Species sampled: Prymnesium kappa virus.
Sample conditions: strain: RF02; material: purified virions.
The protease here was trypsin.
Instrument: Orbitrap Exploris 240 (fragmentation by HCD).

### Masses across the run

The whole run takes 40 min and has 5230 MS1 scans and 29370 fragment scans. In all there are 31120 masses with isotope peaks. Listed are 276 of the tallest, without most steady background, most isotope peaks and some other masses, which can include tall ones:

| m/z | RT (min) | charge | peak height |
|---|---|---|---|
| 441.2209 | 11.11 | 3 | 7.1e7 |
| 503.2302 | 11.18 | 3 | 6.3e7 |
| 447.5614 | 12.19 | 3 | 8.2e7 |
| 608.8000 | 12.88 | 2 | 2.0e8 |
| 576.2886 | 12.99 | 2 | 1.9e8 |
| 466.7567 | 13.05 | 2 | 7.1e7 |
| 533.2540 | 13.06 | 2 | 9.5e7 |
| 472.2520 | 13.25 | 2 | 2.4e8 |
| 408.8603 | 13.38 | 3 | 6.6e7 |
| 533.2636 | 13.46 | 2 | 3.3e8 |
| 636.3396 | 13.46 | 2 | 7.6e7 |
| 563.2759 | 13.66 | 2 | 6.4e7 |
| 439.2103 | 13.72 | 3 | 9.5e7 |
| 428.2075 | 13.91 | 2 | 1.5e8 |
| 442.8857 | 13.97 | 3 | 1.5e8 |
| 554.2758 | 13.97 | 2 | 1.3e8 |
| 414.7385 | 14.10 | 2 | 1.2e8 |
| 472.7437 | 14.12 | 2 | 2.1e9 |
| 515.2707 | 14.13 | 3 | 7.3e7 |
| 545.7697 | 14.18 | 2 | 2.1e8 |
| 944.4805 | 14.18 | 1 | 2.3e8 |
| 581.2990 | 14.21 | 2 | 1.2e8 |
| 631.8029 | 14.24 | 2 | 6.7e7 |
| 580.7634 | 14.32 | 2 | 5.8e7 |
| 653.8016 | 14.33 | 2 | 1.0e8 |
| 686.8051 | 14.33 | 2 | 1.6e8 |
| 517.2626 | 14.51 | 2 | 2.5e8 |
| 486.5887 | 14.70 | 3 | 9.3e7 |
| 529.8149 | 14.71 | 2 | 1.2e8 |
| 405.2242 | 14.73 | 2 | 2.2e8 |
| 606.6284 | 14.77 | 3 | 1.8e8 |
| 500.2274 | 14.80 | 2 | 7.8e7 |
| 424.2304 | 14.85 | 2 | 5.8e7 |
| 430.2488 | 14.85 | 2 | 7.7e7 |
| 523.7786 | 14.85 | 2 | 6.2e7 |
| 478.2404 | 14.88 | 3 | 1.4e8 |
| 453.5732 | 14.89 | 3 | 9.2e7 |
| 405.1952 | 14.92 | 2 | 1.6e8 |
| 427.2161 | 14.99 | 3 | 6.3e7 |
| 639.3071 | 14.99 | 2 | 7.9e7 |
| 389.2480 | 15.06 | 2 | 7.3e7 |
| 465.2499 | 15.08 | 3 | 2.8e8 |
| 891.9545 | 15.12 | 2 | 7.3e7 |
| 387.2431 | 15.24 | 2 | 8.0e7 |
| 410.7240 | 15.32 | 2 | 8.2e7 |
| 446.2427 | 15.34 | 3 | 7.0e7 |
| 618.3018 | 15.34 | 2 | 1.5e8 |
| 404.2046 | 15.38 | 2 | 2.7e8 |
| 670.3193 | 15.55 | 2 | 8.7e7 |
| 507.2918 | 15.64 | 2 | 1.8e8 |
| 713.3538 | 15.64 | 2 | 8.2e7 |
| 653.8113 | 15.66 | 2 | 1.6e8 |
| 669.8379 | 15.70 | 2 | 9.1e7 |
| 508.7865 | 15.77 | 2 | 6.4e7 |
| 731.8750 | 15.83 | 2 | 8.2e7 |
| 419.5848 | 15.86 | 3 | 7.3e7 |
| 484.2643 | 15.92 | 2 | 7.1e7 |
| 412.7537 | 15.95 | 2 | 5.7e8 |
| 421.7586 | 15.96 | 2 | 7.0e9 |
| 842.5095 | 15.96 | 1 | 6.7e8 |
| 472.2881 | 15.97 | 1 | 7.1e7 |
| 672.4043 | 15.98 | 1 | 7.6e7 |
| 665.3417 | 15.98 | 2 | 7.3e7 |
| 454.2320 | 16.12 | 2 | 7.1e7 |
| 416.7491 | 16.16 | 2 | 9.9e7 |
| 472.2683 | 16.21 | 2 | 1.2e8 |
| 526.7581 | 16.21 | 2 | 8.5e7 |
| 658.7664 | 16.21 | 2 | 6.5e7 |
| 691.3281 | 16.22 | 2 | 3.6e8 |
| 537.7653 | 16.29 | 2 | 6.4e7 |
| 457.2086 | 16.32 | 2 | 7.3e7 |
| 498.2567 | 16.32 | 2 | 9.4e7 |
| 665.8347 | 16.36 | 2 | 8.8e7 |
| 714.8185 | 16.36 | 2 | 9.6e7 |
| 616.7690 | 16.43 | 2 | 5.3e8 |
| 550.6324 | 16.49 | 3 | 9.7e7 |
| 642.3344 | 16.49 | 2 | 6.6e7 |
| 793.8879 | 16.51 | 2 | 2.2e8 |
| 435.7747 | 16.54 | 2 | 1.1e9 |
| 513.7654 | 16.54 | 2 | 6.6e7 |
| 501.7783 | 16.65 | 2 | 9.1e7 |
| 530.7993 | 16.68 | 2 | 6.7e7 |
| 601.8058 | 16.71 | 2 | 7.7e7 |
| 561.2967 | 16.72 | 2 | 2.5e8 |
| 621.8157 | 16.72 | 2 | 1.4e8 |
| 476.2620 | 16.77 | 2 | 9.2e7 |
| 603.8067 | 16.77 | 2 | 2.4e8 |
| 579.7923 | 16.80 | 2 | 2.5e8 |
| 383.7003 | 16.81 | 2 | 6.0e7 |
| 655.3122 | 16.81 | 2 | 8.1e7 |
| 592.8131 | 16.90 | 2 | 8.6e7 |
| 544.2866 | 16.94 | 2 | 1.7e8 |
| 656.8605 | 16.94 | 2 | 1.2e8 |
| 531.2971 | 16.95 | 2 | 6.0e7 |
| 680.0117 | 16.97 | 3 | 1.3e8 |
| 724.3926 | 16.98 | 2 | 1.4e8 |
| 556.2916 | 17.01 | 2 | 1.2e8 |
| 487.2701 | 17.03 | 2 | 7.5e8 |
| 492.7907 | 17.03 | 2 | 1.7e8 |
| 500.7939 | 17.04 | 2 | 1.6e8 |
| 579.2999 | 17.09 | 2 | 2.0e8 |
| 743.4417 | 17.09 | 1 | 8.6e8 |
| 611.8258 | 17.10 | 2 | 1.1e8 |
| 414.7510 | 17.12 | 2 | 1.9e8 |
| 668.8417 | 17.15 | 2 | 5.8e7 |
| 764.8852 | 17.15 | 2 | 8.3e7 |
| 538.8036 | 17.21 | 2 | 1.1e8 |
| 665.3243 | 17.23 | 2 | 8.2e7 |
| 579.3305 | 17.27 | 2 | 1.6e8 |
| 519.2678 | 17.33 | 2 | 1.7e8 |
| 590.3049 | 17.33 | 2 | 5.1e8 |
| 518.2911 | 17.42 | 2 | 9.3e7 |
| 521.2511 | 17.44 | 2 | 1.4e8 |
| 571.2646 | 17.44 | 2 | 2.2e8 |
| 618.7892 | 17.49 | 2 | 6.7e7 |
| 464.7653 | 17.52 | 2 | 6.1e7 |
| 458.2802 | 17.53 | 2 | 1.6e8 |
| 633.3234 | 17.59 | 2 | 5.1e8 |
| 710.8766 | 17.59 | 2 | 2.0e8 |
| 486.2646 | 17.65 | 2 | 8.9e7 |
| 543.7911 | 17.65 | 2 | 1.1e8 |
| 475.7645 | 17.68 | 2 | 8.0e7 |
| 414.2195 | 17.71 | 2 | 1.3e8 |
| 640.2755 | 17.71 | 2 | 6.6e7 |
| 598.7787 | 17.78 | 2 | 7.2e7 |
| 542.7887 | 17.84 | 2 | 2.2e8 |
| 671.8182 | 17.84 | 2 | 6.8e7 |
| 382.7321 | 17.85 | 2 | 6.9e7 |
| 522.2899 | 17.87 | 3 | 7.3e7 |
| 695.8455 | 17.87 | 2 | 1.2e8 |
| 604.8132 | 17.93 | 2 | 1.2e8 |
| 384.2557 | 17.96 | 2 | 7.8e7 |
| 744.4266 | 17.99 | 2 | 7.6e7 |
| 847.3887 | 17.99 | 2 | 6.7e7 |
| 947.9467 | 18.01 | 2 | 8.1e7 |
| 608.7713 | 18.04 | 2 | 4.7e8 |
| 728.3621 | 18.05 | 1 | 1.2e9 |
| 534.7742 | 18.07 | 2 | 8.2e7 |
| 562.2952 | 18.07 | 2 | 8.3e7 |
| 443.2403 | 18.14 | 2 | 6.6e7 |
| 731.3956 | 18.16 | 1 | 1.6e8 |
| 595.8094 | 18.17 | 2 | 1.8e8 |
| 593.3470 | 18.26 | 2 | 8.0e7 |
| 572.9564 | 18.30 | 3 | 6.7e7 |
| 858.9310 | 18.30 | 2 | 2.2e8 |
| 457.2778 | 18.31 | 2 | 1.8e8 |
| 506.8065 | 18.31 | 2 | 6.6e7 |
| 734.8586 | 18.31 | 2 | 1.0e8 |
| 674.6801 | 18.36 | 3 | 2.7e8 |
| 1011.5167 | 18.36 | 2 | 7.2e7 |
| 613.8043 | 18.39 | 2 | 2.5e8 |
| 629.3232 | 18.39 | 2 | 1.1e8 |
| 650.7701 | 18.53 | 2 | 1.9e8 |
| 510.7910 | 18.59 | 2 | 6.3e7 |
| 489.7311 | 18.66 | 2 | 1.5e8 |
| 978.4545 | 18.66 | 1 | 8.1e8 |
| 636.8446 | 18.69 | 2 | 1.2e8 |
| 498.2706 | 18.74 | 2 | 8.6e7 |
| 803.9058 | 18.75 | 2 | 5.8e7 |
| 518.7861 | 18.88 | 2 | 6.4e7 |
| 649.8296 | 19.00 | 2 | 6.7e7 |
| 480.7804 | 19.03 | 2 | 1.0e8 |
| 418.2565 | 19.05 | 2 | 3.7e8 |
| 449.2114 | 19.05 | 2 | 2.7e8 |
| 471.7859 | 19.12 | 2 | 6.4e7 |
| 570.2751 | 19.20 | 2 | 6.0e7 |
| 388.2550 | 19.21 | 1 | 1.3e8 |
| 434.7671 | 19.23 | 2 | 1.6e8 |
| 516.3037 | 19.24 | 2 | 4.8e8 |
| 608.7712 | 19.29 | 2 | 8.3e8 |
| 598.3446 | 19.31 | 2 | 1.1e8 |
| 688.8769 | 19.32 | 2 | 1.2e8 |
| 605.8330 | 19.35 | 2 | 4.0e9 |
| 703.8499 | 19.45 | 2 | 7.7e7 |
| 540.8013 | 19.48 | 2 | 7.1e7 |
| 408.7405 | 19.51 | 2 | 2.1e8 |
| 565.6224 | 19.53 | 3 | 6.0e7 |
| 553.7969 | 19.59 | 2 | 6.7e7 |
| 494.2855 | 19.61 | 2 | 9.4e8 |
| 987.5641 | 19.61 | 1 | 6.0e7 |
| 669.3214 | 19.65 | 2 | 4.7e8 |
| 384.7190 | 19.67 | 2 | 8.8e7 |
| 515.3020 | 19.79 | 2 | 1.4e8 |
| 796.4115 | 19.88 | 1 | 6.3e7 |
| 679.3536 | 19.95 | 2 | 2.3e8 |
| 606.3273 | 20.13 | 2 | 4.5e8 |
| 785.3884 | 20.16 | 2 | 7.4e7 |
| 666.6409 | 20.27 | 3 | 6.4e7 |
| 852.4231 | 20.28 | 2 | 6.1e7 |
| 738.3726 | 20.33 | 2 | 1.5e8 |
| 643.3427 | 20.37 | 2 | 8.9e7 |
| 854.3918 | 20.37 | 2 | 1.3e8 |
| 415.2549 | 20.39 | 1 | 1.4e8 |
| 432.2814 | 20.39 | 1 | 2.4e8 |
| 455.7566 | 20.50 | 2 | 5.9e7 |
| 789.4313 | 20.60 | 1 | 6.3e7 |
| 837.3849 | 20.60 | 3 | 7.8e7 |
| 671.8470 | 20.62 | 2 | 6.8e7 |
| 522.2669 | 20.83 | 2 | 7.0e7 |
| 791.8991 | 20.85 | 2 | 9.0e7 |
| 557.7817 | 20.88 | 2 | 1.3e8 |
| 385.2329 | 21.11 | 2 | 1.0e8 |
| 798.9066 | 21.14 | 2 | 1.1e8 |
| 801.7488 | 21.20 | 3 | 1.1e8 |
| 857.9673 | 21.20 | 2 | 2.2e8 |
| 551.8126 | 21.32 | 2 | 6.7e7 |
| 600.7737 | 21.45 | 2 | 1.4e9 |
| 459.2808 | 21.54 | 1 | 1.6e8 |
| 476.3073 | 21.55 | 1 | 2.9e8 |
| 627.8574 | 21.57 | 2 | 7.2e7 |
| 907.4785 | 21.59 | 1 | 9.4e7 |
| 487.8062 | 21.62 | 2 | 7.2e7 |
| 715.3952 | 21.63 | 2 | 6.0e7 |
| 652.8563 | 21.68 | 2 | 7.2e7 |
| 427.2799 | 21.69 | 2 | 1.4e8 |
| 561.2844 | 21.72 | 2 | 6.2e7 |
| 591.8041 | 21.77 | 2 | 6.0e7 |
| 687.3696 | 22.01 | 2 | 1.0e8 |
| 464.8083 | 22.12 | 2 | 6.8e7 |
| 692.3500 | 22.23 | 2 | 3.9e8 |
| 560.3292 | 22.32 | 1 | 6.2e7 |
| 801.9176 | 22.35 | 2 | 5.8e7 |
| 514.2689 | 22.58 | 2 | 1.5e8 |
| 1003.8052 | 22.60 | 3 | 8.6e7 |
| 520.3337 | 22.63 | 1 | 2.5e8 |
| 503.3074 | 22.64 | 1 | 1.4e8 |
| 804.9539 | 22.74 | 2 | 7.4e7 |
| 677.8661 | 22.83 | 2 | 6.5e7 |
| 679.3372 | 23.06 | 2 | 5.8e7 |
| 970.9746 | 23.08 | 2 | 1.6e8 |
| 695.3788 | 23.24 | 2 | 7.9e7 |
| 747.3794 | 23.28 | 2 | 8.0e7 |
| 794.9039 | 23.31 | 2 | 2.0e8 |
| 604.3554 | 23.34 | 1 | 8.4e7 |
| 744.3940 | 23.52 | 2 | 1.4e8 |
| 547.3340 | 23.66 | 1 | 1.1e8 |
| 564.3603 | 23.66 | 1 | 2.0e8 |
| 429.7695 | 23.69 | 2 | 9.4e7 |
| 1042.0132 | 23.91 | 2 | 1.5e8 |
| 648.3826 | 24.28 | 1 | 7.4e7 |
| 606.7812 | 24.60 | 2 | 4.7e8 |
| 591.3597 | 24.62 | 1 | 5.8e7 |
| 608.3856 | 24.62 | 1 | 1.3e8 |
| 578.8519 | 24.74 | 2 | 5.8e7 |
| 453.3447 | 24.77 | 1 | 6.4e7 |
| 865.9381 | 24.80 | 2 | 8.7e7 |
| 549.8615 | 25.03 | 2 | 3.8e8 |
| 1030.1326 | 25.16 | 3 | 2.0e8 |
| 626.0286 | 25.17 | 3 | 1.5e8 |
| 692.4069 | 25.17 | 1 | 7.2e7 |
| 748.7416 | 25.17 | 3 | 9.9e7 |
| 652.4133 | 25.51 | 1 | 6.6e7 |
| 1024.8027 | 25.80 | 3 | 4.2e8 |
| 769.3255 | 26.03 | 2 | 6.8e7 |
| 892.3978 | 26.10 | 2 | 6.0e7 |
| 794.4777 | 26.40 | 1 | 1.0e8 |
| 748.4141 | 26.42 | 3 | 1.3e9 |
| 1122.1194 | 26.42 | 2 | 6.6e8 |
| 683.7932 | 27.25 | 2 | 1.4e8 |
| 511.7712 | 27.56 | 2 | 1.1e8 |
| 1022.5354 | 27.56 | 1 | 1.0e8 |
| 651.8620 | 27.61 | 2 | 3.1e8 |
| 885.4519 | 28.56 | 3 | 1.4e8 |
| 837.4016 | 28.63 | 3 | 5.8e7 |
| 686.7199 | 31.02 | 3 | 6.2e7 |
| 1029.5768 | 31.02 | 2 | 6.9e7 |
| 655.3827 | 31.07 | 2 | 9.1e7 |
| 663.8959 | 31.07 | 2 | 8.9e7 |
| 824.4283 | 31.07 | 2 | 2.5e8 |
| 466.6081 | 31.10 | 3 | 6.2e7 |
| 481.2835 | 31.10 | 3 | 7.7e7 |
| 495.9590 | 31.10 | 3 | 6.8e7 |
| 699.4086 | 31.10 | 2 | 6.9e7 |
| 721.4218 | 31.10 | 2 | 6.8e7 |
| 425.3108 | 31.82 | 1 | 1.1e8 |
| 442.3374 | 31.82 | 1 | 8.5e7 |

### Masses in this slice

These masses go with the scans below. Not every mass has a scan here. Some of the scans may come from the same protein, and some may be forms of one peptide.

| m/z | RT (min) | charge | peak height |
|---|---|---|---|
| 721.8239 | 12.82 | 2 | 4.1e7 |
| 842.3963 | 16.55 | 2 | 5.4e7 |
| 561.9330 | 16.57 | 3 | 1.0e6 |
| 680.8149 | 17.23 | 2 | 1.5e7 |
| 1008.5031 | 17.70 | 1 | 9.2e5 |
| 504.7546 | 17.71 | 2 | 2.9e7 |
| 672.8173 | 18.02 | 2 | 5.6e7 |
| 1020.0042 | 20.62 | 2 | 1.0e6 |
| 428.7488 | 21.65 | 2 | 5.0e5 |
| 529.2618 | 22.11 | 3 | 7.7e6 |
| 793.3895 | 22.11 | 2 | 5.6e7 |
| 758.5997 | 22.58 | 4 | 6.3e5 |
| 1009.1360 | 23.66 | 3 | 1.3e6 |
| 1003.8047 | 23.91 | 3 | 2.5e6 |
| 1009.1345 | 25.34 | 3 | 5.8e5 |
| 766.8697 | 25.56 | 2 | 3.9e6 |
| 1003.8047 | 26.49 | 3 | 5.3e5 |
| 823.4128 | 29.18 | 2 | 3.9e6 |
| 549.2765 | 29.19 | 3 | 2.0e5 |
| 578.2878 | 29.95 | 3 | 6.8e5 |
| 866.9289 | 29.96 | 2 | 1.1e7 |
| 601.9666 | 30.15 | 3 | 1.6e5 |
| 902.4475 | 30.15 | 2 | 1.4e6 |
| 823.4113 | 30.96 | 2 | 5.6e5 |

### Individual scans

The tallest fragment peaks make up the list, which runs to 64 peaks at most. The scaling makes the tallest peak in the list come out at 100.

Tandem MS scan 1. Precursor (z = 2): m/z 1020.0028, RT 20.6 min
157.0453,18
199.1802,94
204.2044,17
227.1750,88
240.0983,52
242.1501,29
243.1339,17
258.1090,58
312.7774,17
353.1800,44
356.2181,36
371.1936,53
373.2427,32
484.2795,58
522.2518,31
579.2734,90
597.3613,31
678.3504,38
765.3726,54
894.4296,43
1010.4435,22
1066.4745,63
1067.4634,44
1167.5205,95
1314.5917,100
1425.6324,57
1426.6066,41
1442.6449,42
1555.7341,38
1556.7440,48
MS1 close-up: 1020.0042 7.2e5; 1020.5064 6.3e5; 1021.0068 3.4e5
Identified fragments:
a2: 199.1802
b2: 227.1750
int EQ-H2O: 240.0983
int QL: 242.1501
int IE: 243.1339
int EQ: 258.1090
b3: 356.2181
int IEQ: 371.1936
b4: 484.2795
y5: 522.2518
y6: 579.2734
b5: 597.3613
y7: 678.3504
y8: 765.3726
y9: 894.4296
y11: 1066.4745
y12: 1167.5205
y13: 1314.5917
y14-NH3: 1425.6324
y14: 1442.6449
y15: 1555.7341
y15 13C: 1556.7440
Peptide call: LIEQLQFTGDESVGSSSNK [confident]
Protein: Major capsid protein (MCP, A0A059V7K8, Prymnesium kappa virus)

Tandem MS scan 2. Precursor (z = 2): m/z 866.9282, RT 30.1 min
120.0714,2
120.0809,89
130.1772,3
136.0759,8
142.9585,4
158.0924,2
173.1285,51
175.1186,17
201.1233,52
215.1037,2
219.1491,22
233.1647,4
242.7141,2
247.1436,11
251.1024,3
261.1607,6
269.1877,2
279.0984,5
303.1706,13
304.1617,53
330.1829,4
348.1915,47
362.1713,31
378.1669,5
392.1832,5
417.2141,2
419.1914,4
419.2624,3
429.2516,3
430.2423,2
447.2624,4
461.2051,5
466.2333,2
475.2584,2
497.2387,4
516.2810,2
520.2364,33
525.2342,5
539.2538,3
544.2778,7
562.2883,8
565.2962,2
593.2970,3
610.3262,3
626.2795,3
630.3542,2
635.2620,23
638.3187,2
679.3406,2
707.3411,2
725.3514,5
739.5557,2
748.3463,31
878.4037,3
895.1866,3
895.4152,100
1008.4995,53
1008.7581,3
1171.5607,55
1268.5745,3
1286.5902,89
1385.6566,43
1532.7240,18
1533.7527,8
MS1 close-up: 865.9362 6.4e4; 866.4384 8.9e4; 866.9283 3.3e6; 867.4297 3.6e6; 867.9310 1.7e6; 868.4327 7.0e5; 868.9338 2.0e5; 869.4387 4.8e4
Identified fragments:
imm F: 120.0809
imm Y: 136.0759
y1-NH3: 158.0924
a2: 173.1285
y1: 175.1186
b2: 201.1233
int VD: 215.1037
int FV-CO: 219.1491
int LF-CO: 233.1647
int FV: 247.1436
int DY-CO: 251.1024
int LF: 261.1607
int DY: 279.0984
y2: 304.1617
b3-H2O: 330.1829
b3: 348.1915
int FVD: 362.1713
int VDY: 378.1669
int DYI: 392.1832
y3: 419.1914
a4: 419.2624
b4-H2O: 429.2516
b4: 447.2624
int LFVD: 475.2584
y4: 520.2364
int FVDY: 525.2342
int DYIF: 539.2538
b5-H2O: 544.2778
b5: 562.2883
y5: 635.2620
b6-H2O: 707.3411
b6: 725.3514
y6: 748.3463
y7: 895.4152
y8: 1008.4995
y9: 1171.5607
y10-H2O: 1268.5745
y10: 1286.5902
y11: 1385.6566
y12: 1532.7240
Peptide call: SLFVDYIFLDTDER [confident]
Protein: Major capsid protein (MCP, A0A059V7K8, Prymnesium kappa virus)

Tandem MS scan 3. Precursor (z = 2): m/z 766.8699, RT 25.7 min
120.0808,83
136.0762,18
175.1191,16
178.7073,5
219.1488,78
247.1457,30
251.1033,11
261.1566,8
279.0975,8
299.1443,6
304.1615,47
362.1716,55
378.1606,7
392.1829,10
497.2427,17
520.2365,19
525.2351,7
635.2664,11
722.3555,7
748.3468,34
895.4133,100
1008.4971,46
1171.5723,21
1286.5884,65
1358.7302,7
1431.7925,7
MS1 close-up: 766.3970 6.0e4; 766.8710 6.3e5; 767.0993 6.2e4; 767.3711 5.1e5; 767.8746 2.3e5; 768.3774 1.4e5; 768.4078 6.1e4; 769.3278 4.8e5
Relative to scan 2, the neutral mass is about 200.12 Da lighter. Shared peaks include scan 2's y2, y4, y5, y6, y7, y8, y9 and y10. Shifted by that mass: scan 2's b4 to 247.1457 (b2 here), b5 to 362.1716 (b3 here), b6 to 525.2351 (b4 here).
Identified fragments:
imm F: 120.0808
imm Y: 136.0762
y1: 175.1191
a2: 219.1488
b2: 247.1457
int DY-CO: 251.1033
int DY: 279.0975
y2: 304.1615
b3: 362.1716
int DYI: 392.1829
a4: 497.2427
y4: 520.2365
b4: 525.2351
y5: 635.2664
y6: 748.3468
y7: 895.4133
y8: 1008.4971
y9: 1171.5723
y10: 1286.5884
Peptide call: FVDYIFLDTDER [confident]
Protein: Major capsid protein (MCP, A0A059V7K8, Prymnesium kappa virus)

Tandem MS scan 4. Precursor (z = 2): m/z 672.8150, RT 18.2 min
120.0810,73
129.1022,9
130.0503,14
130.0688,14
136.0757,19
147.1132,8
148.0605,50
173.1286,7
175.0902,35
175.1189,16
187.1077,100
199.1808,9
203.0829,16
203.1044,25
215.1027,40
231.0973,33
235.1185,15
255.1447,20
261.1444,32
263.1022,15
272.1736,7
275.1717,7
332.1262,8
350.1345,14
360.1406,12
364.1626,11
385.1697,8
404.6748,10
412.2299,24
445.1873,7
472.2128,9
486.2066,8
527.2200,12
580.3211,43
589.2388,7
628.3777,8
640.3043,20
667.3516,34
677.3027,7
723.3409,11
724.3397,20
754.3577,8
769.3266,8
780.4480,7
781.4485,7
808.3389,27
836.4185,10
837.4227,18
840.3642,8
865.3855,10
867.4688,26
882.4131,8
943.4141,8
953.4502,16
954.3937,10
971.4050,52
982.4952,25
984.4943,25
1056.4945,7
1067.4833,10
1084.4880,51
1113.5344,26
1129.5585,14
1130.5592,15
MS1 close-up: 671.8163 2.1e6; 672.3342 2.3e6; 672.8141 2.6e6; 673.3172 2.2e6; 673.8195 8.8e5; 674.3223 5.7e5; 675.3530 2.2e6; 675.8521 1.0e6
Identified fragments:
y1-H2O: 130.0503
imm Y: 136.0757
y1: 148.0605
a2: 175.0902
b2: 203.0829
y2: 261.1444
int PHE: 364.1626
b7^2: 404.6748
b4: 445.1873
b8^2: 486.2066
b7: 808.3389
a8: 943.4141
b8: 971.4050
a9: 1056.4945
b9: 1084.4880
Peptide call: MAQNPHEYLIE [confident]
Protein: Major capsid protein (MCP, A0A059V7K8, Prymnesium kappa virus)

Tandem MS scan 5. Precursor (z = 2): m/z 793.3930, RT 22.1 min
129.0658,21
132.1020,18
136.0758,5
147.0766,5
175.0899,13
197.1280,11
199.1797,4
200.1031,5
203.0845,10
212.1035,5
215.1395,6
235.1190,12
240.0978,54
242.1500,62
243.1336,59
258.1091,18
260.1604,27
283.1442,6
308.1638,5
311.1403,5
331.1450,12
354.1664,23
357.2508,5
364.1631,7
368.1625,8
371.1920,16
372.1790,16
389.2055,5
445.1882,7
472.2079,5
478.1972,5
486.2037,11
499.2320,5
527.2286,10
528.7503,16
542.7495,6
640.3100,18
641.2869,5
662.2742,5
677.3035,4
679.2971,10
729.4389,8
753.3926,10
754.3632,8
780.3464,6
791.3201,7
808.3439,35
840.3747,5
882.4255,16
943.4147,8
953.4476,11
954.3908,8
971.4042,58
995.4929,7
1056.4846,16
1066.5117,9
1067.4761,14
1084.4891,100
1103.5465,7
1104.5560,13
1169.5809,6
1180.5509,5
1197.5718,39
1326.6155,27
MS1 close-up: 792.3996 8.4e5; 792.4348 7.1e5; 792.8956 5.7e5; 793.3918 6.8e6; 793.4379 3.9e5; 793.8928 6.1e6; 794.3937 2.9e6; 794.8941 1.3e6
Relative to scan 4, this peptide measures about 241.16 Da heavier. The peaks in common include that scan's b2, b4, b7, b8, b8^2 and b9.
Identified fragments:
y1: 132.1020
imm Y: 136.0758
a2: 175.0899
int AQ: 200.1031
b2: 203.0845
int NP: 212.1035
int PH: 235.1190
int EQ-H2O: 240.0978
y2-H2O: 242.1500
y2-NH3: 243.1336
int EQ: 258.1091
y2: 260.1604
b3: 331.1450
int PHE: 364.1631
y3-H2O: 371.1920
y3-NH3: 372.1790
y3: 389.2055
b4: 445.1882
b8^2: 486.2037
int PHEY: 527.2286
b9^2: 542.7495
int PHEYL: 640.3100
b6-NH3: 662.2742
b6: 679.2971
int PHEYLI: 753.3926
a7: 780.3464
b7-NH3: 791.3201
b7: 808.3439
a8: 943.4147
b8-NH3: 954.3908
b8: 971.4042
b9-NH3: 1067.4761
b9: 1084.4891
a10: 1169.5809
b10-NH3: 1180.5509
b10: 1197.5718
b11: 1326.6155
Peptide call: MAQNPHEYLIEQL [confident]
Protein: Major capsid protein (MCP, A0A059V7K8, Prymnesium kappa virus)

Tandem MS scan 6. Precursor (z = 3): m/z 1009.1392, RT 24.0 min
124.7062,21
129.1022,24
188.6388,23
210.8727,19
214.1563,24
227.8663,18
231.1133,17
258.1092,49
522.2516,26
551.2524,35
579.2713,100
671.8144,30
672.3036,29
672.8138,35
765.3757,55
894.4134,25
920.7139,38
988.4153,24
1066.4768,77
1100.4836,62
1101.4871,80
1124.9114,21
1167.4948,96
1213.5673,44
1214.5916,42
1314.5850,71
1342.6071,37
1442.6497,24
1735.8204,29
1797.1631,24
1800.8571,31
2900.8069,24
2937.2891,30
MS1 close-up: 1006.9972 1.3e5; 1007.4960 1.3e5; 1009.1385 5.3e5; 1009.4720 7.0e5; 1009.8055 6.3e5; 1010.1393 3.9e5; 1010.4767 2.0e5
Relative to scan 1, this peptide measures about 986.40 Da heavier. The peaks in common include scan 1's y5, y6, y8, y9, y11, y12, y13 and y14. Shifted by that mass: that scan's b2 to 1213.5673 (b10 here), b3 to 1342.6071 (b11 here).
Identified fragments:
y1-H2O: 129.1022
int EQ: 258.1092
y5: 522.2516
y6: 579.2713
b11^2: 671.8144
y8: 765.3757
y9: 894.4134
y11: 1066.4768
b9: 1100.4836
b9 13C: 1101.4871
y12: 1167.4948
b10: 1213.5673
y13: 1314.5850
b11: 1342.6071
y14: 1442.6497
Peptide call: M(ox)AQNPHEYLIEQLQFTGDESVGSSSNK [leaning]
Protein: Major capsid protein (MCP, A0A059V7K8, Prymnesium kappa virus), if the peptide is right

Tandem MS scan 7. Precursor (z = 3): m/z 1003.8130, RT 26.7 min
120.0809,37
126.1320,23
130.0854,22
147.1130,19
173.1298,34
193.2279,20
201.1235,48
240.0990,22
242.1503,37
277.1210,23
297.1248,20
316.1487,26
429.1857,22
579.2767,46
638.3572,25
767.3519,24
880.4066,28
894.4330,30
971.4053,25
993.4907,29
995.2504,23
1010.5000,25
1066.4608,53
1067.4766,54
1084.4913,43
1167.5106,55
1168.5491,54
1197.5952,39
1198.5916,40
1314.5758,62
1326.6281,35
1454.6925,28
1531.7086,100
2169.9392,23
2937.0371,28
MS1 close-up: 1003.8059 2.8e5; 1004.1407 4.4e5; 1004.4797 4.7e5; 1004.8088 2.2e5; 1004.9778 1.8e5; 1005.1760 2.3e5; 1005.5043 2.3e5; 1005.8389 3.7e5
Compared with scan 1, this peptide measures about 970.43 Da heavier. The peaks in common include scan 1's y6, y9, y11, y12 and y13. Moved by the same mass: scan 1's b2 to 1197.5952 (b10 here), b3 to 1326.6281 (b11 here), b4 to 1454.6925 (b12 here).
Identified fragments:
imm F: 120.0809
y1-NH3: 130.0854
y1: 147.1130
int QL: 242.1503
int ESV: 316.1487
y6: 579.2767
y9: 894.4330
b8: 971.4053
y11: 1066.4608
b9-NH3: 1067.4766
b9: 1084.4913
y12: 1167.5106
b10: 1197.5952
b10 13C: 1198.5916
y13: 1314.5758
b11: 1326.6281
b12: 1454.6925
Peptide call: MAQNPHEYLIEQLQFTGDESVGSSSNK [fairly confident]
Protein: Major capsid protein (MCP, A0A059V7K8, Prymnesium kappa virus)

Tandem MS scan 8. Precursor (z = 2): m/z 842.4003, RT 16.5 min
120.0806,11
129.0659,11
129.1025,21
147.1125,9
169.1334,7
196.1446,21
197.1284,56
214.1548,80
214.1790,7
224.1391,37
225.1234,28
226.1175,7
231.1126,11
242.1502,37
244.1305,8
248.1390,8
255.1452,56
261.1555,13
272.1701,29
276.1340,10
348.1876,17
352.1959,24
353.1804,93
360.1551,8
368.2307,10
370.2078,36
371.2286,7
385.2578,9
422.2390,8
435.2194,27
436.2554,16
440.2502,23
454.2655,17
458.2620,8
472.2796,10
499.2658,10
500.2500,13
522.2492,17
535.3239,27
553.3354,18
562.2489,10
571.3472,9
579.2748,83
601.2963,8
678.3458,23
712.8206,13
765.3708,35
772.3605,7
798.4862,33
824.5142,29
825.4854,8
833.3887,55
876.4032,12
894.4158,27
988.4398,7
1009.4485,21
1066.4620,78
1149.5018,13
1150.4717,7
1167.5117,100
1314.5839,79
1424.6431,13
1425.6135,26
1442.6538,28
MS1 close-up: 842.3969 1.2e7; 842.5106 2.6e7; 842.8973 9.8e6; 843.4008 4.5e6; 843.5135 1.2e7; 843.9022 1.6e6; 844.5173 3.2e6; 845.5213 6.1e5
Compared with scan 1, the neutral mass is about 355.20 Da lighter. Recurring here: scan 1's y6, y7, y8, y9, y11, y12, y13 and y14. Moved by the same mass: that scan's b5 to 242.1502 (b2 here).
Identified fragments:
imm F: 120.0806
y1-H2O: 129.1025
y1: 147.1125
a2: 214.1548
b2-H2O: 224.1391
b2-NH3: 225.1234
b2: 242.1502
y2-NH3: 244.1305
int QF-CO: 248.1390
y2: 261.1555
int QF: 276.1340
y3: 348.1876
b3-H2O: 352.1959
b3-NH3: 353.1804
b3: 370.2078
y4: 435.2194
b4-H2O: 499.2658
b4-NH3: 500.2500
y5: 522.2492
y6-NH3: 562.2489
y6: 579.2748
b5-NH3: 601.2963
y7: 678.3458
y14-H2O^2: 712.8206
y8: 765.3708
b7-H2O: 772.3605
p-H2O^2: 833.3887
y9-H2O: 876.4032
y9: 894.4158
b9-H2O: 988.4398
y10: 1009.4485
y11: 1066.4620
y12-H2O: 1149.5018
y12-NH3: 1150.4717
y12: 1167.5117
y13: 1314.5839
y14-H2O: 1424.6431
y14-NH3: 1425.6135
y14: 1442.6538
Peptide call: QLQFTGDESVGSSSNK [confident]
Protein: Major capsid protein (MCP, A0A059V7K8, Prymnesium kappa virus)

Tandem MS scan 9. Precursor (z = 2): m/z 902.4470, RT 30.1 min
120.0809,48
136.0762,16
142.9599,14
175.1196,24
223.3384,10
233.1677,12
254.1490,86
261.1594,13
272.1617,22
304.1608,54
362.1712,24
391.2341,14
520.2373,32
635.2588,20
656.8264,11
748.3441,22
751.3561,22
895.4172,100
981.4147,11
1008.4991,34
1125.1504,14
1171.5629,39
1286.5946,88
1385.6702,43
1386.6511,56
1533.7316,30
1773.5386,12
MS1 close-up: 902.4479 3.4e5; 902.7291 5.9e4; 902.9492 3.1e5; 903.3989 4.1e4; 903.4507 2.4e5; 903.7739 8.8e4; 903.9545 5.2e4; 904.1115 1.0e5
Compared with scan 2, the neutral mass is about 71.04 Da heavier. The peaks in common include that scan's y4, y5, y6, y7, y8, y9, y10 and y11. Shifted by that mass: scan 2's b2 to 272.1617 (b3 here).
Identified fragments:
imm F: 120.0809
imm Y: 136.0762
y1: 175.1196
b3-H2O: 254.1490
int LF: 261.1594
b3: 272.1617
y2: 304.1608
int FVD: 362.1712
y4: 520.2373
y5: 635.2588
y6: 748.3441
y7: 895.4172
y8: 1008.4991
y9: 1171.5629
y10: 1286.5946
y11: 1385.6702
Peptide call: ASLFVDYIFLDTDER [confident]
Protein: Major capsid protein (MCP, A0A059V7K8, Prymnesium kappa virus)

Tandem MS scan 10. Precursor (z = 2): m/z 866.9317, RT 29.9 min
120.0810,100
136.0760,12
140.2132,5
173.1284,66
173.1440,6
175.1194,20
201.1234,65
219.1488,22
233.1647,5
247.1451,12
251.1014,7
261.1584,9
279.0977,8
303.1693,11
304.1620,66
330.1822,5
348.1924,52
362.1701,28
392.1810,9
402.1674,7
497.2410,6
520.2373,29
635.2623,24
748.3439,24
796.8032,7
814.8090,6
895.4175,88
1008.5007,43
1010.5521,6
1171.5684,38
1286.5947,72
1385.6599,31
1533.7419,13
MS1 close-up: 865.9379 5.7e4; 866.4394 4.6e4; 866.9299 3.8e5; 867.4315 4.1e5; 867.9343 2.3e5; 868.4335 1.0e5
The same precursor as scan 2 and at about the same time. Shared peaks include scan 2's y4, y5, y6, y7, y8, y9, y10 and y11.
Identified fragments:
imm F: 120.0810
imm Y: 136.0760
a2: 173.1284
y1: 175.1194
b2: 201.1234
int FV-CO: 219.1488
int LF-CO: 233.1647
int FV: 247.1451
int DY-CO: 251.1014
int LF: 261.1584
int DY: 279.0977
y2: 304.1620
b3-H2O: 330.1822
b3: 348.1924
int FVD: 362.1701
int DYI: 392.1810
y4: 520.2373
y5: 635.2623
y6: 748.3439
y7: 895.4175
y8: 1008.5007
y9: 1171.5684
y10: 1286.5947
y11: 1385.6599
Peptide call: SLFVDYIFLDTDER [confident]
Protein: Major capsid protein (MCP, A0A059V7K8, Prymnesium kappa virus)

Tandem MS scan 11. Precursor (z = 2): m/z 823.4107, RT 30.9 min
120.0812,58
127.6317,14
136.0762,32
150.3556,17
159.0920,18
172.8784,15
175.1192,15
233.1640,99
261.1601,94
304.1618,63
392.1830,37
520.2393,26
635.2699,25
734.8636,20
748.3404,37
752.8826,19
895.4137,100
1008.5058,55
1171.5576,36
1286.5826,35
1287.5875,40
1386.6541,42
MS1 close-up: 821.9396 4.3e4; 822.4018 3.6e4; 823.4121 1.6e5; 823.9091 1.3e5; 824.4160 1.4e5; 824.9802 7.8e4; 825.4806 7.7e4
Relative to scan 2, the neutral mass is about 87.03 Da lighter. The peaks in common include that scan's y2, y4, y5, y6, y7, y8, y9 and y10. Shifted by that mass: that scan's b3 to 261.1601 (b2 here).
Identified fragments:
imm F: 120.0812
imm Y: 136.0762
y1: 175.1192
a2: 233.1640
b2: 261.1601
y2: 304.1618
int DYI: 392.1830
y4: 520.2393
y5: 635.2699
y6: 748.3404
y7: 895.4137
y8: 1008.5058
y9: 1171.5576
y10: 1286.5826
y10 13C: 1287.5875
Peptide call: LFVDYIFLDTDER [confident]
Protein: Major capsid protein (MCP, A0A059V7K8, Prymnesium kappa virus)

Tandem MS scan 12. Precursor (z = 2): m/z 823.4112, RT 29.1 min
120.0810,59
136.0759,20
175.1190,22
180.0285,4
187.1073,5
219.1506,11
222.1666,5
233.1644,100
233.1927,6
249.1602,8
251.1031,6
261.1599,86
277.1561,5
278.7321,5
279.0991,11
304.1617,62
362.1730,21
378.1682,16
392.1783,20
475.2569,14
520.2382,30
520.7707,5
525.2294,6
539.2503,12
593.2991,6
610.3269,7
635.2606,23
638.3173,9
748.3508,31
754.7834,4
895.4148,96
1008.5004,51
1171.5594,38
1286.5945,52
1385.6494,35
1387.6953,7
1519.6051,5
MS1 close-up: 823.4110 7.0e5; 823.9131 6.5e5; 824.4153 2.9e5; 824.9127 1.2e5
Same precursor as scan 11, but 2 min earlier. Shared peaks include that scan's y2, y4, y5, y6, y7, y8, y9 and y10.
Identified fragments:
imm F: 120.0810
imm Y: 136.0759
y1: 175.1190
a2: 233.1644
int YI-CO: 249.1602
int DY-CO: 251.1031
b2: 261.1599
int YI: 277.1561
int DY: 279.0991
y2: 304.1617
int FVD: 362.1730
int VDY: 378.1682
b4: 475.2569
y4: 520.2382
int DYIF: 539.2503
a5: 610.3269
y5: 635.2606
b5: 638.3173
y6: 748.3508
y7: 895.4148
y8: 1008.5004
y9: 1171.5594
y10: 1286.5945
y11: 1385.6494
Peptide call: LFVDYIFLDTDER [confident]
Protein: Major capsid protein (MCP, A0A059V7K8, Prymnesium kappa virus)

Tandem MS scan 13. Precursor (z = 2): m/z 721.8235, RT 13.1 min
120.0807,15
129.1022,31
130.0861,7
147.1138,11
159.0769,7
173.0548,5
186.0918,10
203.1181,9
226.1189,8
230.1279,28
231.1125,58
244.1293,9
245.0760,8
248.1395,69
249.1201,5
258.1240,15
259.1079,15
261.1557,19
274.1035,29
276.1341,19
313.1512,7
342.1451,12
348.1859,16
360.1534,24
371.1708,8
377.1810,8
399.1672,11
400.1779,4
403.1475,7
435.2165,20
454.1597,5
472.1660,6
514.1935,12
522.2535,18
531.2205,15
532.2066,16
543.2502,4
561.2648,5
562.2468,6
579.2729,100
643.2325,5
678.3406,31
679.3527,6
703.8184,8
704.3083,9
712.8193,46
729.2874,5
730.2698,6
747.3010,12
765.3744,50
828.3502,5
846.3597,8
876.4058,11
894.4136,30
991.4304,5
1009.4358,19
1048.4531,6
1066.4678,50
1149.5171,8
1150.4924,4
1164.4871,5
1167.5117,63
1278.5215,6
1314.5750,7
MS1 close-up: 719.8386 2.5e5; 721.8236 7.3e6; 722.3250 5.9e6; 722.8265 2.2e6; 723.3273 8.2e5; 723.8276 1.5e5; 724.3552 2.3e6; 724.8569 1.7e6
Relative to scan 8, this peptide measures about 241.15 Da lighter. Recurring here: scan 8's y6, y7, y8, y9, y10, y11, y12 and y13.
Identified fragments:
imm F: 120.0807
y1-H2O: 129.1022
y1-NH3: 130.0861
y1: 147.1138
int TG: 159.0769
int GD: 173.0548
y2-NH3: 244.1293
int DE: 245.0760
a2: 248.1395
b2-H2O: 258.1240
b2-NH3: 259.1079
y2: 261.1557
int TGD: 274.1035
b2: 276.1341
y3: 348.1859
b3-NH3: 360.1534
b3: 377.1810
int TGDE: 403.1475
y4: 435.2165
y5: 522.2535
b5-H2O: 531.2205
b5-NH3: 532.2066
y6-H2O: 561.2648
y6-NH3: 562.2468
y6: 579.2729
y7: 678.3406
p-H2O^2: 712.8193
b7-H2O: 747.3010
y8: 765.3744
b8-H2O: 846.3597
y9-H2O: 876.4058
y9: 894.4136
y10-H2O: 991.4304
y10: 1009.4358
y11-H2O: 1048.4531
y11: 1066.4678
y12-H2O: 1149.5171
y12-NH3: 1150.4924
b12-H2O: 1164.4871
y12: 1167.5117
b13-H2O: 1278.5215
y13: 1314.5750
Peptide call: QFTGDESVGSSSNK [confident]
Protein: Major capsid protein (MCP, A0A059V7K8, Prymnesium kappa virus)

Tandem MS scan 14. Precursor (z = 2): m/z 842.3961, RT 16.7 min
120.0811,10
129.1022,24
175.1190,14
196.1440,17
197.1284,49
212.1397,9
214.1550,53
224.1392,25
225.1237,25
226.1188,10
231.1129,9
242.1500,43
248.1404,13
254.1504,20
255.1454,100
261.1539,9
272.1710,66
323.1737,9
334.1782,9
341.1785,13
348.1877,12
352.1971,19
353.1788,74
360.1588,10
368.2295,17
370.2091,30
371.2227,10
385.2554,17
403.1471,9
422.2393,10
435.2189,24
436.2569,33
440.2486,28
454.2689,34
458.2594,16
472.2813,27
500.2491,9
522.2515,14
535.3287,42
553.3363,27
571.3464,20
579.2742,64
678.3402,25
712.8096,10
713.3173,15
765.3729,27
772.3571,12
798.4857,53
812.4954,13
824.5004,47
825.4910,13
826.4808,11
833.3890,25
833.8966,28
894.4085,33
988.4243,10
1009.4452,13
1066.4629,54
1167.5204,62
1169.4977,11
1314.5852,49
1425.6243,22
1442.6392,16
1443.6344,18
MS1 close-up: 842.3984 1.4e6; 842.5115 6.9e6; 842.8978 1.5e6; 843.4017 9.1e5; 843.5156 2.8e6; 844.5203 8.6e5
The same precursor as scan 8 and at about the same time. Recurring here: that scan's y7, y8, y9, y10, y11, y12, y13 and y14.
Identified fragments:
imm F: 120.0811
y1-H2O: 129.1022
a2: 214.1550
b2-H2O: 224.1392
b2-NH3: 225.1237
b2: 242.1500
y2: 261.1539
y3: 348.1877
b3-H2O: 352.1971
b3-NH3: 353.1788
b3: 370.2091
int TGDE: 403.1471
y4: 435.2189
b4-NH3: 500.2491
y5: 522.2515
y6: 579.2742
y7: 678.3402
y14-H2O^2: 712.8096
y14-NH3^2: 713.3173
y8: 765.3729
b7-H2O: 772.3571
p-H2O^2: 833.3890
p-H2O^2 13C: 833.8966
y9: 894.4085
y10: 1009.4452
y11: 1066.4629
y12: 1167.5204
y13: 1314.5852
y14-NH3: 1425.6243
y14: 1442.6392
y14 13C: 1443.6344
Peptide call: QLQFTGDESVGSSSNK [confident]
Protein: Major capsid protein (MCP, A0A059V7K8, Prymnesium kappa virus)

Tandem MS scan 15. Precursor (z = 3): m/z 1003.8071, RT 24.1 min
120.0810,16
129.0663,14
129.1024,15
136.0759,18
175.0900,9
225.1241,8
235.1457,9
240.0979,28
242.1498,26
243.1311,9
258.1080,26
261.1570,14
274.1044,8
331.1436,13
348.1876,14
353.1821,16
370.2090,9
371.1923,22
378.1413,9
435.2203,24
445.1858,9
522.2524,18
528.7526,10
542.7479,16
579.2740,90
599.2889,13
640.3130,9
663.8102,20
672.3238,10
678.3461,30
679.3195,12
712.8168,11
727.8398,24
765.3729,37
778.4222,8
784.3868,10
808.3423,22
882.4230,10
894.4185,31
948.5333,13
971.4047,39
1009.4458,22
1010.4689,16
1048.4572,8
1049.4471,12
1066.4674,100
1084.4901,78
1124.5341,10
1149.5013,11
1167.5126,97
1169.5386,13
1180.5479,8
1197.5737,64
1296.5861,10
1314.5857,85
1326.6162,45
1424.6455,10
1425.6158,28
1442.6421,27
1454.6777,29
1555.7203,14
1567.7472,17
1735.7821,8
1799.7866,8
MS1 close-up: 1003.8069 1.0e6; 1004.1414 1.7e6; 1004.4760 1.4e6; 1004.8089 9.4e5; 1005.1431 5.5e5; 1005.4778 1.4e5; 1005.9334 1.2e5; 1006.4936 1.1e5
The same precursor as scan 7, but 3 min earlier. Shared peaks include that scan's b10, b11, b12, y6, y9, y11, y12 and y13.
Identified fragments:
imm F: 120.0810
y1-H2O: 129.1024
imm Y: 136.0759
a2: 175.0900
int EQ-H2O: 240.0979
int QL: 242.1498
int EQ: 258.1080
y2: 261.1570
int TGD: 274.1044
b3: 331.1436
y3: 348.1876
int IEQ-H2O: 353.1821
int QLQ: 370.2090
int IEQ: 371.1923
y4: 435.2203
b4: 445.1858
y5: 522.2524
b9^2: 542.7479
y6: 579.2740
b10^2: 599.2889
int PHEYL: 640.3130
b11^2: 663.8102
y7: 678.3461
y14-H2O^2: 712.8168
b12^2: 727.8398
y8: 765.3729
b13^2: 784.3868
b7: 808.3423
y9: 894.4185
b8: 971.4047
y10: 1009.4458
y11-H2O: 1048.4572
y11-NH3: 1049.4471
y11: 1066.4674
b9: 1084.4901
y12-H2O: 1149.5013
y12: 1167.5126
b10-NH3: 1180.5479
b10: 1197.5737
y13: 1314.5857
b11: 1326.6162
y14-NH3: 1425.6158
y14: 1442.6421
b12: 1454.6777
y15: 1555.7203
b13: 1567.7472
Peptide call: MAQNPHEYLIEQLQFTGDESVGSSSNK [confident]
Protein: Major capsid protein (MCP, A0A059V7K8, Prymnesium kappa virus)

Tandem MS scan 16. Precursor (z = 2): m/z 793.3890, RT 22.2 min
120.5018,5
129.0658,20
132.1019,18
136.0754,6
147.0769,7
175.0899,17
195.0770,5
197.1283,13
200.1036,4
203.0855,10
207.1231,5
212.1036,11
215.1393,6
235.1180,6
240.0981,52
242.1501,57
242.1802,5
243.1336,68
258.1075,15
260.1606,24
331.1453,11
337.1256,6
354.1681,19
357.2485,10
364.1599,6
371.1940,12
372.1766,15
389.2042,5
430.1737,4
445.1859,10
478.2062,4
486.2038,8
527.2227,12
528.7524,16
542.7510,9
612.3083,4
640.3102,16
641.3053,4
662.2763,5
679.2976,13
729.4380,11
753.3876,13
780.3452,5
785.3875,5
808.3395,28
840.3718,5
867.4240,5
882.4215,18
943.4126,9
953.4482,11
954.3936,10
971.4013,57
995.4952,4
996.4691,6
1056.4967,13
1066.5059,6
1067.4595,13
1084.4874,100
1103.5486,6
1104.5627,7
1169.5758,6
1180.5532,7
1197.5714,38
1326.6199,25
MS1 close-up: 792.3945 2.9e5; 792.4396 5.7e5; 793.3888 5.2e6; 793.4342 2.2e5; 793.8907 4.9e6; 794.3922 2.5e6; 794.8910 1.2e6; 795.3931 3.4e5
The same precursor as scan 5 and at about the same time. Recurring here: that scan's b8^2, b9, b9^2, b10, b11, y1, y2 and y3.
Identified fragments:
y1: 132.1019
imm Y: 136.0754
a2: 175.0899
int AQ: 200.1036
b2: 203.0855
int PH-CO: 207.1231
int NP: 212.1036
int PH: 235.1180
int EQ-H2O: 240.0981
y2-H2O: 242.1501
y2-NH3: 243.1336
int EQ: 258.1075
y2: 260.1606
b3: 331.1453
int PHE: 364.1599
y3-H2O: 371.1940
y3-NH3: 372.1766
y3: 389.2042
int HEY: 430.1737
b4: 445.1859
int NPHE: 478.2062
b8^2: 486.2038
int PHEY: 527.2227
b9^2: 542.7510
int PHEYL: 640.3102
b6-NH3: 662.2763
b6: 679.2976
int PHEYLI: 753.3876
a7: 780.3452
b7: 808.3395
a8: 943.4126
b8: 971.4013
a9: 1056.4967
b9-NH3: 1067.4595
b9: 1084.4874
a10: 1169.5758
b10-NH3: 1180.5532
b10: 1197.5714
b11: 1326.6199
Peptide call: MAQNPHEYLIEQL [confident]
Protein: Major capsid protein (MCP, A0A059V7K8, Prymnesium kappa virus)

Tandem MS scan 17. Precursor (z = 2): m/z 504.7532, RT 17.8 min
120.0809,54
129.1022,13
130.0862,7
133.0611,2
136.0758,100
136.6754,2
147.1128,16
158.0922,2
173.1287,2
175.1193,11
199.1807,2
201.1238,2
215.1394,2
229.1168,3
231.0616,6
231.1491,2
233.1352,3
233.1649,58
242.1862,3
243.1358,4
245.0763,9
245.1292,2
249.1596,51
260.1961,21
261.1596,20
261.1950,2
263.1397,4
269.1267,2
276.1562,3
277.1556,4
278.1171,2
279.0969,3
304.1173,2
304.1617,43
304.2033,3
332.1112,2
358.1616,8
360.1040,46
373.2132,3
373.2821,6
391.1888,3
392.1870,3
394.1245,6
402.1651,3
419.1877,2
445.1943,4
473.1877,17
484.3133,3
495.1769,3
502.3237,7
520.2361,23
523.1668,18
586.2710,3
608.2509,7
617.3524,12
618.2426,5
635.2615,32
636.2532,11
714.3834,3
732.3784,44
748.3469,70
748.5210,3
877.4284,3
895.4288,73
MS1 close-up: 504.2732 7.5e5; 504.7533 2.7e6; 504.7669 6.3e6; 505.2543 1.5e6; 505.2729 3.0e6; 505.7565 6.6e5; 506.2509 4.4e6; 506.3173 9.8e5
Compared with scan 3, this peptide measures about 524.23 Da lighter. Shared peaks include scan 3's y1, y2, y4, y5 and y6.
Identified fragments:
imm F: 120.0809
y1-NH3: 158.0922
y1: 175.1193
int LD-CO: 201.1238
int LD: 229.1168
a2: 233.1649
int DE: 245.0763
b2: 261.1596
y2: 304.1617
int DTD: 332.1112
y3-NH3: 402.1651
y3: 419.1877
int LDTD: 445.1943
y4: 520.2361
y5-NH3: 618.2426
y5: 635.2615
y6: 748.3469
Peptide call: IFLDTDER [confident]
Protein: Major capsid protein (MCP, A0A059V7K8, Prymnesium kappa virus)

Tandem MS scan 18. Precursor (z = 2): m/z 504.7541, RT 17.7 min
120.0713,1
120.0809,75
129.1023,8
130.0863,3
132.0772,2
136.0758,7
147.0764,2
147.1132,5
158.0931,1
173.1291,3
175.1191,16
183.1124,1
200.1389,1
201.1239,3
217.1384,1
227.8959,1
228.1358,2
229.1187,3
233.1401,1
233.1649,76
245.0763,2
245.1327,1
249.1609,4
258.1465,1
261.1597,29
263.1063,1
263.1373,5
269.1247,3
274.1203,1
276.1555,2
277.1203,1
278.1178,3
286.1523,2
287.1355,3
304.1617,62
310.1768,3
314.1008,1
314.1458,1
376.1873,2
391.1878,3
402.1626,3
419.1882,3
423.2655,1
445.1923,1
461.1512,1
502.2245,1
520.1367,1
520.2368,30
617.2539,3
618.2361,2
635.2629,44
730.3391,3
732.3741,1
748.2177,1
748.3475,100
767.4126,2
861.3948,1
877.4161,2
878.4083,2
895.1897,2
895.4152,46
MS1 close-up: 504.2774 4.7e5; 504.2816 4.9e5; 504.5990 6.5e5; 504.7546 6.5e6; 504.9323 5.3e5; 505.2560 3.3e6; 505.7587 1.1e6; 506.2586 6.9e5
The same precursor as scan 17 and at about the same time. Recurring here: that scan's b2, y1, y2, y3, y4, y5 and y6.
Identified fragments:
imm F: 120.0809
y1-NH3: 158.0931
y1: 175.1191
int LD-CO: 201.1239
int LD: 229.1187
a2: 233.1649
int DE: 245.0763
b2: 261.1597
y2-H2O: 286.1523
y2-NH3: 287.1355
y2: 304.1617
int FLD: 376.1873
y3-NH3: 402.1626
y3: 419.1882
int LDTD: 445.1923
int DTDE: 461.1512
y4-H2O: 502.2245
y4: 520.2368
y5-H2O: 617.2539
y5-NH3: 618.2361
y5: 635.2629
y6-H2O: 730.3391
y6: 748.3475
y7: 895.4152
Peptide call: IFLDTDER [confident]
Protein: Major capsid protein (MCP, A0A059V7K8, Prymnesium kappa virus)

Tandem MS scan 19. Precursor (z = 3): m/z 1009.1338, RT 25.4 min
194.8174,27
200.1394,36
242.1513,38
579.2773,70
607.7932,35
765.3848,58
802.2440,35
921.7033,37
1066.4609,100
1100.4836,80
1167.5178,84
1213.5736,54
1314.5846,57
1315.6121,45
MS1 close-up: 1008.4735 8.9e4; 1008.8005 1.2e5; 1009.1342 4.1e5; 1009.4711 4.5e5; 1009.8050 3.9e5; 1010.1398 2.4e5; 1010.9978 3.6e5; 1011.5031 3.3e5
Relative to scan 7, this peptide measures about 15.96 Da heavier. Shared peaks include that scan's y6, y11, y12 and y13. Moved by the same mass: that scan's b10 to 1213.5736.
Identified fragments:
int QL: 242.1513
y6: 579.2773
y8: 765.3848
y11: 1066.4609
b9: 1100.4836
y12: 1167.5178
b10: 1213.5736
y13: 1314.5846
Peptide call: M(ox)AQNPHEYLIEQLQFTGDESVGSSSNK [leaning]
Protein: Major capsid protein (MCP, A0A059V7K8, Prymnesium kappa virus), if the peptide is right

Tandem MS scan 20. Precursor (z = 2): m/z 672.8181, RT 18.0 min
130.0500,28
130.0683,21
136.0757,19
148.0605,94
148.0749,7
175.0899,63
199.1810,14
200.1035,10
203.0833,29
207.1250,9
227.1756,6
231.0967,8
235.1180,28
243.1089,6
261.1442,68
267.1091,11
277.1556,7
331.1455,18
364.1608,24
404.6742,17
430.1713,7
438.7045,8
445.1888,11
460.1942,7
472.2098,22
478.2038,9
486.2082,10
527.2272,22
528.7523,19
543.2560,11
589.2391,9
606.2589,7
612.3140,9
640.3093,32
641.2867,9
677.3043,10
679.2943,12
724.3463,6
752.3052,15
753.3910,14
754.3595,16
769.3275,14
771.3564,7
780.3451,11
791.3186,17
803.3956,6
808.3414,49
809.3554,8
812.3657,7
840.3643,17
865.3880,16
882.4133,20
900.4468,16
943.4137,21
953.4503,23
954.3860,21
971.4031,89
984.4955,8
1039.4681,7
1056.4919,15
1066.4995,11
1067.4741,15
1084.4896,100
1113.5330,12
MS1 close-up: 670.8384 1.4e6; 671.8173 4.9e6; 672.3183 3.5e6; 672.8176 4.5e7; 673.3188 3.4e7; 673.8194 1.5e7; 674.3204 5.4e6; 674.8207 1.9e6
The same precursor as scan 4 and at about the same time. The peaks in common include scan 4's b4, b7, b7^2, b8, b8^2, b9, y1 and y2.
Identified fragments:
y1-H2O: 130.0500
imm Y: 136.0757
y1: 148.0605
a2: 175.0899
int LI-CO: 199.1810
int AQ: 200.1035
b2: 203.0833
int PH-CO: 207.1250
int LI: 227.1756
int PH: 235.1180
int QN: 243.1089
y2: 261.1442
int HE: 267.1091
int YL: 277.1556
b3: 331.1455
int PHE: 364.1608
b7^2: 404.6742
int HEY: 430.1713
b4: 445.1888
int NPHE: 478.2038
b8^2: 486.2082
int PHEY: 527.2272
int HEYL: 543.2560
int PHEYL: 640.3093
b6: 679.2943
int PHEYLI: 753.3910
a7: 780.3451
b7-NH3: 791.3186
y6: 803.3956
b7: 808.3414
y7: 900.4468
a8: 943.4137
b8-NH3: 954.3860
b8: 971.4031
a9: 1056.4919
b9-NH3: 1067.4741
b9: 1084.4896
Peptide call: MAQNPHEYLIE [confident]
Protein: Major capsid protein (MCP, A0A059V7K8, Prymnesium kappa virus)

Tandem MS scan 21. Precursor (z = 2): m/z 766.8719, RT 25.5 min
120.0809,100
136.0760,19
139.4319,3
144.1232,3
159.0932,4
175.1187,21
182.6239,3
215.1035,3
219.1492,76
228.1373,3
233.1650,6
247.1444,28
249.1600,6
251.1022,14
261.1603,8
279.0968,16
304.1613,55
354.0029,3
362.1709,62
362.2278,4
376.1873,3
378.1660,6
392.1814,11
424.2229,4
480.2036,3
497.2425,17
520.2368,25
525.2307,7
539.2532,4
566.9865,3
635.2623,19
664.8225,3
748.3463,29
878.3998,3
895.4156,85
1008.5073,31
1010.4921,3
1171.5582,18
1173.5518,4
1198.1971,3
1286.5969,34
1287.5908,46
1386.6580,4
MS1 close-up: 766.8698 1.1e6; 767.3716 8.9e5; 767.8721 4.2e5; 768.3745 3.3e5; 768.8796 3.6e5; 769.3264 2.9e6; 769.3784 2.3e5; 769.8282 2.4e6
The same precursor as scan 3 and at about the same time. The peaks in common include scan 3's y2, y4, y5, y6, y7, y8, y9 and y10.
Identified fragments:
imm F: 120.0809
imm Y: 136.0760
y1: 175.1187
int VD: 215.1035
a2: 219.1492
int IF-CO: 233.1650
b2: 247.1444
int DY-CO: 251.1022
int IF: 261.1603
int DY: 279.0968
y2: 304.1613
b3: 362.1709
int FLD: 376.1873
int VDY: 378.1660
int DYI: 392.1814
int YIF: 424.2229
a4: 497.2425
y4: 520.2368
b4: 525.2307
int DYIF: 539.2532
y5: 635.2623
y6: 748.3463
y7: 895.4156
y8: 1008.5073
y9: 1171.5582
y10: 1286.5969
y10 13C: 1287.5908
Peptide call: FVDYIFLDTDER [confident]
Protein: Major capsid protein (MCP, A0A059V7K8, Prymnesium kappa virus)

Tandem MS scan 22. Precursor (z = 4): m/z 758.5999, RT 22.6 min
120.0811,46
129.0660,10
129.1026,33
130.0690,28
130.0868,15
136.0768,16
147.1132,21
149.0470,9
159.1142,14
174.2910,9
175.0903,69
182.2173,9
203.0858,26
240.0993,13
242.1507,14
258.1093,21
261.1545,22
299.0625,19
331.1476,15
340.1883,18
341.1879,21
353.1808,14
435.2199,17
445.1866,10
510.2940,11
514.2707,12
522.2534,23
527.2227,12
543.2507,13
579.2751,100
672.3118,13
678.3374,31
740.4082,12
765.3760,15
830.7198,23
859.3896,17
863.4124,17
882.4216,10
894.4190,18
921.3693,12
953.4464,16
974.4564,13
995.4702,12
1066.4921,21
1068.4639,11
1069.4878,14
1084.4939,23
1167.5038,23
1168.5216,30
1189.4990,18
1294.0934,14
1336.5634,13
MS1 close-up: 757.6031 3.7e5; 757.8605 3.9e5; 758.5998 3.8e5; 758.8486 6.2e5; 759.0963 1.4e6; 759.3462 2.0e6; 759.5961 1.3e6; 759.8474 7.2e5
Relative to scan 7, this peptide measures about 21.95 Da heavier. Recurring here: scan 7's b9, y1, y6 and y9.
Identified fragments:
imm F: 120.0811
y1-H2O: 129.1026
y1-NH3: 130.0868
imm Y: 136.0768
y1: 147.1132
a2: 175.0903
b2: 203.0858
int EQ-H2O: 240.0993
int QL: 242.1507
int EQ: 258.1093
y2: 261.1545
b3: 331.1476
y4: 435.2199
b4: 445.1866
y5: 522.2534
int PHEY: 527.2227
y6: 579.2751
y7: 678.3374
y8: 765.3760
y22^3: 830.7198
y9: 894.4190
y18^2: 974.4564
b9-H2O: 1066.4921
b18^2: 1069.4878
b9: 1084.4939
b20-H2O^2: 1168.5216
y12: 1189.4990
y23^2: 1294.0934
y13: 1336.5634
Peptide call: MAQNPHEYLIEQLQFTGDESVGSSSNK plus a sodium ion in place of a proton (+21.982 Da), site not determined [fairly confident]
Protein: Major capsid protein (MCP, A0A059V7K8, Prymnesium kappa virus)

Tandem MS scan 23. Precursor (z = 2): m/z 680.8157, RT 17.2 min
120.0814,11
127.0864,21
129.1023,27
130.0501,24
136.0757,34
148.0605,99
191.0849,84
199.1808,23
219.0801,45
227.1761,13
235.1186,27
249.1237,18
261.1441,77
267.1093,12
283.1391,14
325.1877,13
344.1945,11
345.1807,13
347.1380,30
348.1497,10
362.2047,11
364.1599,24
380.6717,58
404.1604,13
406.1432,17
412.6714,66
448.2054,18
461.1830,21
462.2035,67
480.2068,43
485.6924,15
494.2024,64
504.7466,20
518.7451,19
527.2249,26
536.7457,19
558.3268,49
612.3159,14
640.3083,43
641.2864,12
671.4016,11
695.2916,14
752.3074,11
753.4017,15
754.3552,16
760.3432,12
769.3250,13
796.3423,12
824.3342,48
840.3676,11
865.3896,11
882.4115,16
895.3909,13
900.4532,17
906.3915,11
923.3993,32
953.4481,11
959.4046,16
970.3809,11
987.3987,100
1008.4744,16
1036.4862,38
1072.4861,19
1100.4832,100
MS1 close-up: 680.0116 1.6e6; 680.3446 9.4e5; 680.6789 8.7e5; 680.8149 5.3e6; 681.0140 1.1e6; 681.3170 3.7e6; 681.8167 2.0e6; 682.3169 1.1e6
Relative to scan 20, the neutral mass is about 16.00 Da heavier. Shared peaks include scan 20's y1, y2 and y7. Shifted by that mass: scan 20's b2 to 219.0801, b3 to 347.1380, b4 to 461.1830, b6 to 695.2916, b7 to 824.3342.
Identified fragments:
y1-H2O: 130.0501
imm Y: 136.0757
y1: 148.0605
a2: 191.0849
int LI-CO: 199.1808
b2: 219.0801
int LI: 227.1761
int PH: 235.1186
y2: 261.1441
int HE: 267.1093
b3-CH4SO: 283.1391
b3: 347.1380
b6^2: 348.1497
int PHE: 364.1599
b7-NH3^2: 404.1604
b7^2: 412.6714
b4: 461.1830
b8-NH3^2: 485.6924
b8^2: 494.2024
int PHEY: 527.2249
int PHEYL: 640.3083
b6: 695.2916
a7: 796.3423
b7: 824.3342
y7: 900.4532
b8-CH4SO: 923.3993
a8: 959.4046
b8-NH3: 970.3809
b8: 987.3987
b9-CH4SO: 1036.4862
a9: 1072.4861
b9: 1100.4832
Peptide call: M(ox)AQNPHEYLIE [confident]
Protein: Major capsid protein (MCP, A0A059V7K8, Prymnesium kappa virus)

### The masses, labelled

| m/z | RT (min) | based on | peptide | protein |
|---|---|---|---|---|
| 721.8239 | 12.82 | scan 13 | QFTGDESVGSSSNK | MCP |
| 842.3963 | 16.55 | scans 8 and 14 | QLQFTGDESVGSSSNK | MCP |
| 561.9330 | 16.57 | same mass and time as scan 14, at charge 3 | QLQFTGDESVGSSSNK | MCP |
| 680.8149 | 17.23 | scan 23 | M(ox)AQNPHEYLIE | MCP |
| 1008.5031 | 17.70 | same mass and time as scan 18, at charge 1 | IFLDTDER | MCP |
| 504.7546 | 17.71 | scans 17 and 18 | IFLDTDER | MCP |
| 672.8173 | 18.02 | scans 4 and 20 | MAQNPHEYLIE | MCP |
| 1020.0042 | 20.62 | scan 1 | LIEQLQFTGDESVGSSSNK | MCP |
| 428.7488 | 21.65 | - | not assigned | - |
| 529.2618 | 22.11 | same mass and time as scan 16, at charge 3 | MAQNPHEYLIEQL | MCP |
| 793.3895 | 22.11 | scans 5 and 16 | MAQNPHEYLIEQL | MCP |
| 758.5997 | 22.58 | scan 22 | MAQNPHEYLIEQLQFTGDESVGSSSNK with a sodium ion in place of a proton (+21.982 Da) (unlocalised) | MCP |
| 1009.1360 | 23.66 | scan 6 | M(ox)AQNPHEYLIEQLQFTGDESVGSSSNK (uncertain) | MCP, if the peptide is right |
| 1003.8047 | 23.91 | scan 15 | MAQNPHEYLIEQLQFTGDESVGSSSNK | MCP |
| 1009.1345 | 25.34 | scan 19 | M(ox)AQNPHEYLIEQLQFTGDESVGSSSNK (uncertain) | MCP, if the peptide is right |
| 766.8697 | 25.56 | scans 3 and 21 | FVDYIFLDTDER | MCP |
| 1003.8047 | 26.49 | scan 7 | MAQNPHEYLIEQLQFTGDESVGSSSNK | MCP |
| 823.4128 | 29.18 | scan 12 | LFVDYIFLDTDER | MCP |
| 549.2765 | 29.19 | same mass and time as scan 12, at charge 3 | LFVDYIFLDTDER | MCP |
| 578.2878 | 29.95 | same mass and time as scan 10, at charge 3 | SLFVDYIFLDTDER | MCP |
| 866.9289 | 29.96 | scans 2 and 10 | SLFVDYIFLDTDER | MCP |
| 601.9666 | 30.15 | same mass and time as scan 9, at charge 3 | ASLFVDYIFLDTDER | MCP |
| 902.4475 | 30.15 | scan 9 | ASLFVDYIFLDTDER | MCP |
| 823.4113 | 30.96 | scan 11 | LFVDYIFLDTDER | MCP |

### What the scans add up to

- Scans 1, 2, 3, 4, 5, 7, 8, 9, 10, 11, 12, 13, 14, 15, 16, 17, 18, 20, 21, 22 and 23: 11 peptides of Major capsid protein (MCP, A0A059V7K8, Prymnesium kappa virus). These scans cover residues 135-149 and 152-178 of its 333 residues. Scans 6 and 19 may belong here too.